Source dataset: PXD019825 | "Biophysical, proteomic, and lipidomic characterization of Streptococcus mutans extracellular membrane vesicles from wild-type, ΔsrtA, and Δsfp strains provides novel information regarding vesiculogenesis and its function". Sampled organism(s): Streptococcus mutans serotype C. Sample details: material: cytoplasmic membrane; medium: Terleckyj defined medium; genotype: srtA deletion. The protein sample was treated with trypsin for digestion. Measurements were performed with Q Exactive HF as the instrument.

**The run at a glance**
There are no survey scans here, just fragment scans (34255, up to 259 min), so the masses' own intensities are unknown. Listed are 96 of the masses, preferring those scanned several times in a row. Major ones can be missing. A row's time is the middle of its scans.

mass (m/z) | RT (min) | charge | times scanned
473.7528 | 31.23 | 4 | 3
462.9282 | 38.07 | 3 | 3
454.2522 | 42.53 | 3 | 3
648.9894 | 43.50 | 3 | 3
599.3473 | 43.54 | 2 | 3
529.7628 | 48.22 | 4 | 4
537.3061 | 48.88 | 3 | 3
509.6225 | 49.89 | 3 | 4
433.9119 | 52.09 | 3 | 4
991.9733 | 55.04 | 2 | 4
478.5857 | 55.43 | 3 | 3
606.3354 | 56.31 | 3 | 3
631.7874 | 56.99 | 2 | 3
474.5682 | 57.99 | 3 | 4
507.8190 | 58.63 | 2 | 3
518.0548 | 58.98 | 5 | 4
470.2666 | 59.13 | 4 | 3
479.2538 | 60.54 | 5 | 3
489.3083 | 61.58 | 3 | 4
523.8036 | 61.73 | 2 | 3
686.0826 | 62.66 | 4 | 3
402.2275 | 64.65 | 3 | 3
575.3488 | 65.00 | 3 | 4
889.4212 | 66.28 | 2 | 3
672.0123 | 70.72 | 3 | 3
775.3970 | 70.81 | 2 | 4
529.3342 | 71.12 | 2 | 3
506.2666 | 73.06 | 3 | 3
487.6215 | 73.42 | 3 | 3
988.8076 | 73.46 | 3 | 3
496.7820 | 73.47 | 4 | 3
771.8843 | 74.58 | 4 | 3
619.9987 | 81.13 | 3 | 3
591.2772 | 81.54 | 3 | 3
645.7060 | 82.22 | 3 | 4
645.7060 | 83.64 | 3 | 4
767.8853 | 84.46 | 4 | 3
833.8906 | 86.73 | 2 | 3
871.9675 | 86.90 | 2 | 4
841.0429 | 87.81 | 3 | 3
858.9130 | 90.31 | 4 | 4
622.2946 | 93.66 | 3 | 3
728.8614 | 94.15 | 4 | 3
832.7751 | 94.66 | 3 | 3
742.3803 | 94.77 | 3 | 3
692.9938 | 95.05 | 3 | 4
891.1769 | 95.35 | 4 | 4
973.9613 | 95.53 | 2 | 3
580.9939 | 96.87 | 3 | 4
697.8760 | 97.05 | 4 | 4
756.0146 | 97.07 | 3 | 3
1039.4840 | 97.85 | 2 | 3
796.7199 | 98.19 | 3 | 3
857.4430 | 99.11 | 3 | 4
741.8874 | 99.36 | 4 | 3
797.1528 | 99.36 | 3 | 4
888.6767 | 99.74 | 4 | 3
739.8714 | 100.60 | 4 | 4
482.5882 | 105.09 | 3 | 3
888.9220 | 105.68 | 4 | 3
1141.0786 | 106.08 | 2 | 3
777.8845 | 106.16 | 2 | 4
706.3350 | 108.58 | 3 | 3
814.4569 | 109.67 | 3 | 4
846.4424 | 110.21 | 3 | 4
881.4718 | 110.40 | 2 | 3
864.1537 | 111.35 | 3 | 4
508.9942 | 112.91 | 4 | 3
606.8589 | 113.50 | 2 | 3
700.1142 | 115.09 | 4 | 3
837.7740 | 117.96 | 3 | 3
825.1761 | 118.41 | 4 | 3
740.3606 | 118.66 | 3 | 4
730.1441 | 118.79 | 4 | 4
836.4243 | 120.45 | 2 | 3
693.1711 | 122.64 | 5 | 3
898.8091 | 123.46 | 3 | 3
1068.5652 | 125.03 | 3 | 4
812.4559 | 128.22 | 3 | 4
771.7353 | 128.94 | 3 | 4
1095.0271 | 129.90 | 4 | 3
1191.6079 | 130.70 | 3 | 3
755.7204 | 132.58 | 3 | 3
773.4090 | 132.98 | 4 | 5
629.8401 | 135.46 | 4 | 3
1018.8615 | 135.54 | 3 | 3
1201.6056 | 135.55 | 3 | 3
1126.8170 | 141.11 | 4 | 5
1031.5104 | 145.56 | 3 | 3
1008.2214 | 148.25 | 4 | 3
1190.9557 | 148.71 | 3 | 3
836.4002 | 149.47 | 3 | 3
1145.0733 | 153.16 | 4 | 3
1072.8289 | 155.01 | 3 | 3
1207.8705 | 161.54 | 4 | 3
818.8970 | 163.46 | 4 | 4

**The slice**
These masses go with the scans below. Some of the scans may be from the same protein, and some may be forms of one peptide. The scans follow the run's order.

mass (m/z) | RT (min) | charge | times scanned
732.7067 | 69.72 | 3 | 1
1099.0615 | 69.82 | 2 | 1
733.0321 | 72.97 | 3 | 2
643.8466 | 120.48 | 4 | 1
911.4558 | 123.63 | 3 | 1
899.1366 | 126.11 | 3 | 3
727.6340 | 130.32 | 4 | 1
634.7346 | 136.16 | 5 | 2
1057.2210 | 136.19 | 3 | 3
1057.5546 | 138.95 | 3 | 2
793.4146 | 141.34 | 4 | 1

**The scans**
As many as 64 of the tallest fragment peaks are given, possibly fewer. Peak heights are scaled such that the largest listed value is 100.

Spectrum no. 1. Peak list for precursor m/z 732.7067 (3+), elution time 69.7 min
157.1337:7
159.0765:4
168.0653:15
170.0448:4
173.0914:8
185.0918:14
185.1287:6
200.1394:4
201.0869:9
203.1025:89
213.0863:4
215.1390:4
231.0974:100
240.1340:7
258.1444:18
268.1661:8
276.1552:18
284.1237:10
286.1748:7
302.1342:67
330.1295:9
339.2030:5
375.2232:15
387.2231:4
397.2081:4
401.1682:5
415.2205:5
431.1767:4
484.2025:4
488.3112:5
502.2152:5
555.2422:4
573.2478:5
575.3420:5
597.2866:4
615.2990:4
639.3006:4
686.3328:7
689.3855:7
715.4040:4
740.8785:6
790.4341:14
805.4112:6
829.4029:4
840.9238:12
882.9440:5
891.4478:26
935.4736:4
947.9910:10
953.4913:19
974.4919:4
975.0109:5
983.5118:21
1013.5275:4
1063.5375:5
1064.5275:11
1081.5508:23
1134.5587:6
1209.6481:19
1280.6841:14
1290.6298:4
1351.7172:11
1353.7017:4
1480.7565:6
Peak assignments: {"276.1552": "y2 +EK", "375.2232": "y3 +V", "488.3112": "y4 +L", "575.3420": "y5 +S", "689.3855": "y6 +N", "790.4341": "y7 +T", "953.4913": "y8 +Y", "1081.5508": "y9 +Q", "1209.6481": "y10 +K", "1280.6841": "y11 +A", "1351.7172": "y12 +A", "1480.7565": "y13 +E", "740.8785": "y13 2+", "805.4112": "y14 2+ +E", "840.9238": "y15 2+ +A", "891.4478": "y16 2+ +T", "947.9910": "y17 2+ +L", "983.5118": "y18 2+ +A", "231.0974": "b2 +TE", "302.1342": "b3 +A", "415.2205": "b4 +L", "258.1444": "y2-H2O", "935.4736": "y8-H2O", "1063.5375": "y9-H2O", "1064.5275": "y9-NH3", "882.9440": "y16-NH3 2+", "974.4919": "y18-H2O 2+", "213.0863": "b2-H2O", "284.1237": "b3-H2O", "397.2081": "b4-H2O", "203.1025": "a2", "387.2231": "a4", "157.1337": "int AL-CO", "173.0914": "int TA", "185.1287": "int AL", "200.1394": "int AK", "201.0869": "int EA", "215.1390": "int LT", "268.1661": "int ALT-H2O", "286.1748": "int ALT", "330.1295": "int AEE", "401.1682": "int AEEA", "431.1767": "int TAEE"}
Match: TEALTAEEAAKQYTNSLVEK
Probability: 99%

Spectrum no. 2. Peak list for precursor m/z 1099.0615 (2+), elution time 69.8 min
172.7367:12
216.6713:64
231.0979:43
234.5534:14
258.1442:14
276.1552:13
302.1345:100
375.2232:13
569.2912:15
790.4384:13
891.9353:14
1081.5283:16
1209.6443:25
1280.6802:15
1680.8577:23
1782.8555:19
Peak assignments: {"276.1552": "y2 +EK", "375.2232": "y3 +V", "790.4384": "y7", "1209.6443": "y10 +KQY", "1280.6802": "y11 +A", "1680.8577": "y15", "231.0979": "b2 +TE", "302.1345": "b3 +A", "258.1442": "y2-H2O", "569.2912": "b6-H2O"}
Match: TEALTAEEAAKQYTNSLVEK isolated at M+1
Probability: 90%

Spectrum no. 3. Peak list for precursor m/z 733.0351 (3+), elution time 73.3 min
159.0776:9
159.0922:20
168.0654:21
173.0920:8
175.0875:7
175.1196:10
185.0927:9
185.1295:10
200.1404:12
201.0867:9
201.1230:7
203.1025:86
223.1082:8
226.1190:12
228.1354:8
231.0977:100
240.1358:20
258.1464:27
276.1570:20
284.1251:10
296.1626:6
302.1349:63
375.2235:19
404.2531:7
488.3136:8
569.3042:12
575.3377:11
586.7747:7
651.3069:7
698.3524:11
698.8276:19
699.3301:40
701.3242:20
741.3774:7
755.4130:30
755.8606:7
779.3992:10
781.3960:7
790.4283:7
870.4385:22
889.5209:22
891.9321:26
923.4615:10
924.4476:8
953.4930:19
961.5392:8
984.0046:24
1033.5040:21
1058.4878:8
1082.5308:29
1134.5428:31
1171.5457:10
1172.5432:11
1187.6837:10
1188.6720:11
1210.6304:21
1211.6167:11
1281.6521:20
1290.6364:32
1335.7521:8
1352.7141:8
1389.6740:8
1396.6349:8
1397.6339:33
Relative to scan 1, the neutral mass is about 0.99 Da heavier. Shared peaks include that scan's b2, b3, y2, y3, y4, y5, y7 and y8. Moved by the same mass, divided by the ion's charge: scan 1's y9 to 1082.5308, y10 to 1210.6304, y11 to 1281.6521, y12 to 1352.7141, y13 2+ to 741.3774.
Peak assignments: {"276.1570": "y2 +EK", "375.2235": "y3 +V", "488.3136": "y4 +L", "575.3377": "y5 +S", "790.4283": "y7 +TN", "953.4930": "y8 +Y", "1082.5308": "y9 +Q(deam)", "1210.6304": "y10 +K", "1281.6521": "y11 +A", "1352.7141": "y12 +A", "741.3774": "y13 2+ +E", "891.9321": "y16 2+ +TAE", "984.0046": "y18 2+ +AL", "231.0977": "b2 +TE", "302.1349": "b3 +A", "258.1464": "y2-H2O", "284.1251": "b3-H2O", "569.3042": "b6-H2O", "1389.6740": "b13-H2O", "203.1025": "a2", "173.0920": "int TA", "185.1295": "int AL", "200.1404": "int AK", "201.0867": "int EA", "201.1230": "int SL"}
Match: TEALTAEEAAKQ(deam)YTNSLVEK
Probability: 99%

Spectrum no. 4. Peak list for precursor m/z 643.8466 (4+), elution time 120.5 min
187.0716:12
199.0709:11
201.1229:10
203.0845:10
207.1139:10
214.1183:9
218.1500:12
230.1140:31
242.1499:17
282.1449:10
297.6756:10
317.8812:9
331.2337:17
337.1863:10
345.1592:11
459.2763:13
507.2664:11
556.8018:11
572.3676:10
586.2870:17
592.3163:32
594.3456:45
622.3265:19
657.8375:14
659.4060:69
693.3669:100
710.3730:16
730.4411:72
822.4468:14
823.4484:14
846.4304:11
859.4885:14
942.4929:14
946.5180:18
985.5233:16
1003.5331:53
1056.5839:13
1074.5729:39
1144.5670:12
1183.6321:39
Peak assignments: {"218.1500": "y2 +AK", "331.2337": "y3 +L", "572.3676": "y5 +LQ", "659.4060": "y6 +S", "730.4411": "y7 +A", "859.4885": "y8 +E", "946.5180": "y9 +S", "1003.5331": "y10 +G", "1074.5729": "y11 +A", "594.3456": "y12 2+ +L", "230.1140": "b2 +TQ", "586.2870": "b5 +EQV", "942.4929": "b8 +DKI", "556.8018": "b10 2+ +VA", "1183.6321": "b11 +A", "592.3163": "b11 2+", "657.8375": "b12 2+ +M", "693.3669": "b13 2+ +A", "201.1229": "y2-NH3", "985.5233": "y10-H2O", "1056.5839": "y11-H2O", "203.0845": "int AM", "242.1499": "int LQ", "345.1592": "int AAMA"}
Match: TQEQVDKIVAAMALAGSEASLQLAK
Probability: 99%

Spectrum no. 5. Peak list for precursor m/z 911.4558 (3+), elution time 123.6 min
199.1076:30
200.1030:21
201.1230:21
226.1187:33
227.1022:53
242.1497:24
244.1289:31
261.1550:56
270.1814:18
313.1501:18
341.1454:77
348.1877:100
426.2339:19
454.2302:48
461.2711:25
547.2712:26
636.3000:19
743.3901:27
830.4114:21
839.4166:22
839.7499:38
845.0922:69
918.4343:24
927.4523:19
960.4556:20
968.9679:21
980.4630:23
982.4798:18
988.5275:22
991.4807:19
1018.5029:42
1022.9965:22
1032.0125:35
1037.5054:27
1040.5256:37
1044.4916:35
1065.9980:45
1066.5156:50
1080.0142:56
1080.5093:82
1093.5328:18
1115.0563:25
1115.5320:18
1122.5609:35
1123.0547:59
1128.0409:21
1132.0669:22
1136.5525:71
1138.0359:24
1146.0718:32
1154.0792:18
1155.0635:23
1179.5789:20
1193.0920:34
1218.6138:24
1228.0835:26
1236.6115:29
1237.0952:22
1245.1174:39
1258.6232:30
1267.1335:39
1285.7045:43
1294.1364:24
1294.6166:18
Peak assignments: {"261.1550": "y2 +NK", "348.1877": "y3 +S", "461.2711": "y4 +I", "988.5275": "y10", "1285.7045": "y13 +PSI", "1040.5256": "y19 2+", "1154.0792": "y21 2+ +NI", "1218.6138": "y22 2+ +E", "1267.1335": "y23 2+ +P", "845.0922": "y23 3+", "200.1030": "b3 +AGA", "1066.5156": "b10", "244.1289": "y2-NH3", "918.4343": "y17-NH3 2+", "982.4798": "y18-NH3 2+", "1032.0125": "y19-NH3 2+", "1258.6232": "y23-NH3 2+", "1294.1364": "y24-NH3 2+", "636.3000": "b7-NH3", "226.1187": "int GAP", "242.1497": "int GAL", "341.1454": "int PEN", "454.2302": "int PENI"}
Match: AGAPENIVQWIETPSIANTGALISNK with a calcium ion in place of two protons (+37.947 Da) (unlocalised)
Probability: 40%

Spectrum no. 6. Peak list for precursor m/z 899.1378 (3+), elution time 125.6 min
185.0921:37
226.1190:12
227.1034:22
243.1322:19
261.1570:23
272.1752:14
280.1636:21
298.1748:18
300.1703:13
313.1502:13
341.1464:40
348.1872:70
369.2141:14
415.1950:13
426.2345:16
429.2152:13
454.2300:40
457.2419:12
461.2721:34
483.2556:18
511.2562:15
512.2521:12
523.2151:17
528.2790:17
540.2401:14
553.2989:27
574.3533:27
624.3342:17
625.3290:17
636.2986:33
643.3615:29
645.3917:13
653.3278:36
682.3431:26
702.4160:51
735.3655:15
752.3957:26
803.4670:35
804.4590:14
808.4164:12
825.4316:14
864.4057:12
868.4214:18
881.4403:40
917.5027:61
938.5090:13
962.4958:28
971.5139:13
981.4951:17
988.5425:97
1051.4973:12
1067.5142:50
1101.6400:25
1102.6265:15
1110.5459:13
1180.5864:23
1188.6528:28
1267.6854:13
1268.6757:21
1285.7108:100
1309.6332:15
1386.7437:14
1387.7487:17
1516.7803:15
Peak assignments: {"261.1570": "y2 +NK", "348.1872": "y3 +S", "461.2721": "y4 +I", "574.3533": "y5 +L", "645.3917": "y6 +A", "702.4160": "y7 +G", "803.4670": "y8 +T", "917.5027": "y9 +N", "988.5425": "y10 +A", "1101.6400": "y11 +I", "1188.6528": "y12 +S", "1285.7108": "y13 +P", "643.3615": "y13 2+", "1386.7437": "y14 +T", "540.2401": "b6", "653.3278": "b7 +I", "752.3957": "b8 +V", "881.4403": "b9 +Q(deam)", "1067.5142": "b10 +W", "1180.5864": "b11 +I", "1309.6332": "b12 +E", "971.5139": "y10-NH3", "1267.6854": "y13-H2O", "1268.6757": "y13-NH3", "523.2151": "b6-NH3", "636.2986": "b7-NH3", "735.3655": "b8-NH3", "864.4057": "b9-NH3", "625.3290": "a7", "185.0921": "int PS", "226.1190": "int GAP", "227.1034": "int PE", "243.1322": "int IE", "272.1752": "int WI-CO", "280.1636": "int PSI-H2O", "298.1748": "int PSI", "300.1703": "int WI", "341.1464": "int PEN", "369.2141": "int PSIA", "415.1950": "int VQ(deam)W", "429.2152": "int Q(deam)WI", "454.2300": "int PENI", "483.2556": "int PSIAN", "528.2790": "int IVQ(deam)W", "553.2989": "int PENIV", "682.3431": "int PENIVQ(deam)", "1387.7487": "y14 13C"}
Match: AGAPENIVQ(deam)WIETPSIANTGALISNK
Probability: 98%

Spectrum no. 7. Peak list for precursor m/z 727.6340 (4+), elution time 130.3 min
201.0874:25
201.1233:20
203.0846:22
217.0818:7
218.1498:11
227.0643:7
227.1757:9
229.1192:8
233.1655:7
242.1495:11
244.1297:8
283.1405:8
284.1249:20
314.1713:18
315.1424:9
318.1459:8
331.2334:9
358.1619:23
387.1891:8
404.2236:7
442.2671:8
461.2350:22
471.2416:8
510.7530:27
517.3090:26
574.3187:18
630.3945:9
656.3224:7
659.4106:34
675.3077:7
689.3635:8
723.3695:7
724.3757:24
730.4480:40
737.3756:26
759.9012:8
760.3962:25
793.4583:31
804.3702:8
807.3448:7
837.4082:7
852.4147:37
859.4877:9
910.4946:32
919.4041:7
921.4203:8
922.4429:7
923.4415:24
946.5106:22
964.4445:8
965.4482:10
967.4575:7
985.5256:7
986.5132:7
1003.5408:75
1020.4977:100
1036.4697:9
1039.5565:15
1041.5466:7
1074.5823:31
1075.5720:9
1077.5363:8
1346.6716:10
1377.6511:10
Compared with scan 4, this peptide measures about 335.15 Da heavier. Shared peaks include that scan's y2, y3, y6, y7, y8, y9, y10 and y11. Moved by the same mass, divided by the ion's charge: scan 4's b5 to 921.4203 (b8 here), b10 2+ to 724.3757 (b13 2+ here), b11 2+ to 759.9012 (b14 2+ here).
Peak assignments: {"218.1498": "y2 +AK", "331.2334": "y3 +L", "659.4106": "y6 +SLQ", "730.4480": "y7 +A", "859.4877": "y8 +E", "946.5106": "y9 +S", "1003.5408": "y10 +G", "1074.5823": "y11 +A", "921.4203": "b8", "1036.4697": "b9 +D", "724.3757": "b13 2+", "759.9012": "b14 2+ +A", "201.1233": "y2-NH3", "442.2671": "y4-NH3", "985.5256": "y10-H2O", "986.5132": "y10-NH3", "318.1459": "b3-H2O", "852.4147": "b16-NH3 2+", "723.3695": "parent-NH3 4+", "242.1495": "int VAA"}
Match: ATYTQEQVDKIVAAMALAGSEASLQLAK
Probability: 90%

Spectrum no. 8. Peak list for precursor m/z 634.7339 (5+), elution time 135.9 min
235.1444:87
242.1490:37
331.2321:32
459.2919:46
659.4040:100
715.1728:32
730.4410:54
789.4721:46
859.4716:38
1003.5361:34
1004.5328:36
Relative to scan 7, this peptide measures about 262.13 Da heavier. Shared peaks include that scan's y3, y6, y7 and y10.
Peak assignments: {"331.2321": "y3 +LAK", "459.2919": "y4 +Q", "659.4040": "y6 +SL", "730.4410": "y7 +A", "1003.5361": "y10 +GSE", "235.1444": "a2", "242.1490": "int LQ", "1004.5328": "y10 13C"}
Match: VYATYTQEQVDKIVAAMALAGSEASLQLAK
Probability: 60%

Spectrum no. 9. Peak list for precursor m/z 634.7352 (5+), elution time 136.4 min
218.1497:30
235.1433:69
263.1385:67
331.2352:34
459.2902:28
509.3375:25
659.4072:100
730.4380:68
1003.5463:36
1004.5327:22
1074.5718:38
Relative to scan 7, the neutral mass is about 262.13 Da heavier. Recurring here: scan 7's y2, y3, y6, y7, y10 and y11.
Peak assignments: {"218.1497": "y2 +AK", "331.2352": "y3 +L", "459.2902": "y4 +Q", "659.4072": "y6 +SL", "730.4380": "y7 +A", "1003.5463": "y10 +GSE", "1074.5718": "y11 +A", "263.1385": "b2 +VY", "235.1433": "a2"}
Match: VYATYTQEQVDKIVAAMALAGSEASLQLAK
Probability: 90%

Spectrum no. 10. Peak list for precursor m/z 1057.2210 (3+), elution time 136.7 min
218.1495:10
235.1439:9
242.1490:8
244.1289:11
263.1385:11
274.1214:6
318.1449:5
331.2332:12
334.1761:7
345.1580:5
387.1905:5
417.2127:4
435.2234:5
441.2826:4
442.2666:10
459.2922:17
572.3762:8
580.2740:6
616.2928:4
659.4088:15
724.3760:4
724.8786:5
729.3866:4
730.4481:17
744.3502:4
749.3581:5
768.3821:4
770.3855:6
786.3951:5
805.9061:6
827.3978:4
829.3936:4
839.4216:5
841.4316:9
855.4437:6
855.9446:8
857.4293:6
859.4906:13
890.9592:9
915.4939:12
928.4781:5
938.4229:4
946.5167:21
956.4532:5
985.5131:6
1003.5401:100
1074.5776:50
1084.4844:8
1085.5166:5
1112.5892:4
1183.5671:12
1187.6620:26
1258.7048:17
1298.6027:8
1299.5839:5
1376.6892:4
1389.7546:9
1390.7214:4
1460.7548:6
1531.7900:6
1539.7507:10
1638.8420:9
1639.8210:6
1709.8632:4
Same neutral mass as scan 9, at another charge and at about the same time. The peaks in common include that scan's b2, y2, y3, y4, y6, y7, y10 and y11.
Peak assignments: {"218.1495": "y2 +AK", "331.2332": "y3 +L", "459.2922": "y4 +Q", "572.3762": "y5 +L", "659.4088": "y6 +S", "730.4481": "y7 +A", "859.4906": "y8 +E", "946.5167": "y9 +S", "1003.5401": "y10 +G", "1074.5776": "y11 +A", "1187.6620": "y12 +L", "1258.7048": "y13 +A", "1389.7546": "y14 +M", "1460.7548": "y15 +A", "1531.7900": "y16 +A", "263.1385": "b2 +VY", "334.1761": "b3 +A", "435.2234": "b4 +T", "827.3978": "b7 +YTQ", "956.4532": "b8 +E", "1084.4844": "b9 +Q", "1183.5671": "b10 +V", "1298.6027": "b11 +D", "1539.7507": "b13 +KI", "770.3855": "b13 2+", "1638.8420": "b14 +V", "1709.8632": "b15 +A", "855.4437": "b15 2+", "890.9592": "b16 2+ +A", "1112.5892": "b21 2+", "441.2826": "y4-H2O", "442.2666": "y4-NH3", "985.5131": "y10-H2O", "417.2127": "b4-H2O", "580.2740": "b5-H2O", "938.4229": "b8-H2O", "235.1439": "a2", "242.1490": "int LQ", "244.1289": "int DK", "274.1214": "int AAM", "345.1580": "int AAMA", "855.9446": "b15 2+ 13C"}
Match: VYATYTQEQVDKIVAAMALAGSEASLQLAK
Probability: 99%

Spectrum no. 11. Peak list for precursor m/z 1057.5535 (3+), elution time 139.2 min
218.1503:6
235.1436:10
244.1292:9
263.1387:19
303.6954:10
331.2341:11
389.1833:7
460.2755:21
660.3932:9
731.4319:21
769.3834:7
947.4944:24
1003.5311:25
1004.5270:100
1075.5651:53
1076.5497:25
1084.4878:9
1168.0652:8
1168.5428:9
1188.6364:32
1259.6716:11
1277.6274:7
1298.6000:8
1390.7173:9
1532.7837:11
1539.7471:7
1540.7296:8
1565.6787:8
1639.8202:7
Compared with scan 10, this peptide measures about 1.00 Da heavier. Recurring here: that scan's b2, b9, b11, b13, y2 and y3. Moved by the same mass: that scan's y6 to 660.3932, y7 to 731.4319, y9 to 947.4944, y10 to 1004.5270, y11 to 1075.5651.
Peak assignments: {"218.1503": "y2 +AK", "331.2341": "y3 +L", "460.2755": "y4 +Q(deam)", "660.3932": "y6 +SL", "731.4319": "y7 +A", "947.4944": "y9 +SE", "1004.5270": "y10 +G", "1075.5651": "y11 +A", "1188.6364": "y12 +L", "1259.6716": "y13 +A", "1390.7173": "y14 +M", "1532.7837": "y16 +AA", "263.1387": "b2 +VY", "1084.4878": "b9", "1298.6000": "b11 +VD", "1539.7471": "b13 +KI", "235.1436": "a2", "244.1292": "int DK"}
Match: VYATYTQEQVDKIVAAMALAGSEASLQ(deam)LAK
Probability: 98%

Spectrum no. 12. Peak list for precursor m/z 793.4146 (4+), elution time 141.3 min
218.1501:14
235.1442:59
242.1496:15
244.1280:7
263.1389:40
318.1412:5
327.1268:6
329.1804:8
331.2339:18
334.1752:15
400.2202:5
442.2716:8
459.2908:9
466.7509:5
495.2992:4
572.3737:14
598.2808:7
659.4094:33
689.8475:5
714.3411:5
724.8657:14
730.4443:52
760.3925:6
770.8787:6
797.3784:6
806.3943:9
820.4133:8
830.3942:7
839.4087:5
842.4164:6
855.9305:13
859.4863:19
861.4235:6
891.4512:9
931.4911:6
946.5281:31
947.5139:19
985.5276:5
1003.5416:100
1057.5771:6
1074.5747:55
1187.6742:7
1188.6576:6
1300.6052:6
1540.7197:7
Peak assignments: {"218.1501": "y2 +AK", "331.2339": "y3 +L", "459.2908": "y4 +Q", "572.3737": "y5 +L", "659.4094": "y6 +S", "730.4443": "y7 +A", "859.4863": "y8 +E", "946.5281": "y9 +S", "1003.5416": "y10 +G", "1074.5747": "y11 +A", "1187.6742": "y12 +L", "263.1389": "b2 +VY", "334.1752": "b3 +A", "598.2808": "b5 +TY", "714.3411": "b12 2+", "770.8787": "b13 2+ +I", "820.4133": "b14 2+ +V", "855.9305": "b15 2+ +A", "891.4512": "b16 2+ +A", "985.5276": "y10-H2O", "235.1442": "a2", "242.1496": "int LQ", "244.1280": "int DK", "329.1804": "int SLQ", "400.2202": "int ASLQ"}
Match: VYATYTQEQ(deam)VDKIVAAMALAGSEASLQLAK
Probability: 50%
Alternatives: VYATYTQ(deam)EQVDKIVAAMALAGSEASLQLAK (prob. 45%)
The peaks do not settle the modification site.

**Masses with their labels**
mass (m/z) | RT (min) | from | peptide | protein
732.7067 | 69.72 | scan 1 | TEALTAEEAAKQYTNSLVEK | adhE
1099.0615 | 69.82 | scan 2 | TEALTAEEAAKQYTNSLVEK isolated at M+1 | adhE
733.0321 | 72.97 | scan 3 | TEALTAEEAAKQ(deam)YTNSLVEK | adhE
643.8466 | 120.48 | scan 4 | TQEQVDKIVAAMALAGSEASLQLAK | adhE
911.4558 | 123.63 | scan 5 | AGAPENIVQWIETPSIANTGALISNK plus a calcium ion in place of two protons (+37.947 Da), site not determined (only a guess) | a variant or close relative of adhE, if the peptide is right
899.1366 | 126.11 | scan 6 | AGAPENIVQ(deam)WIETPSIANTGALISNK | a variant or close relative of adhE
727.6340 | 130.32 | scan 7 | ATYTQEQVDKIVAAMALAGSEASLQLAK | adhE
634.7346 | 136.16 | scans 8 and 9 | VYATYTQEQVDKIVAAMALAGSEASLQLAK | adhE
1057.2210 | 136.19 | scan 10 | VYATYTQEQVDKIVAAMALAGSEASLQLAK | adhE
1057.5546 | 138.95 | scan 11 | VYATYTQEQVDKIVAAMALAGSEASLQ(deam)LAK | adhE
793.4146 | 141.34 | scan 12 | VYATYTQEQ(deam)VDKIVAAMALAGSEASLQLAK (site uncertain) | adhE

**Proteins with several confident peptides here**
- Scans 1, 2, 3, 4, 6, 7, 9, 10, 11 and 12: 5 peptides of Aldehyde-alcohol dehydrogenase (adhE, A0AAX1K2M4) or of its close relatives. Scans 5 and 8 may belong here too.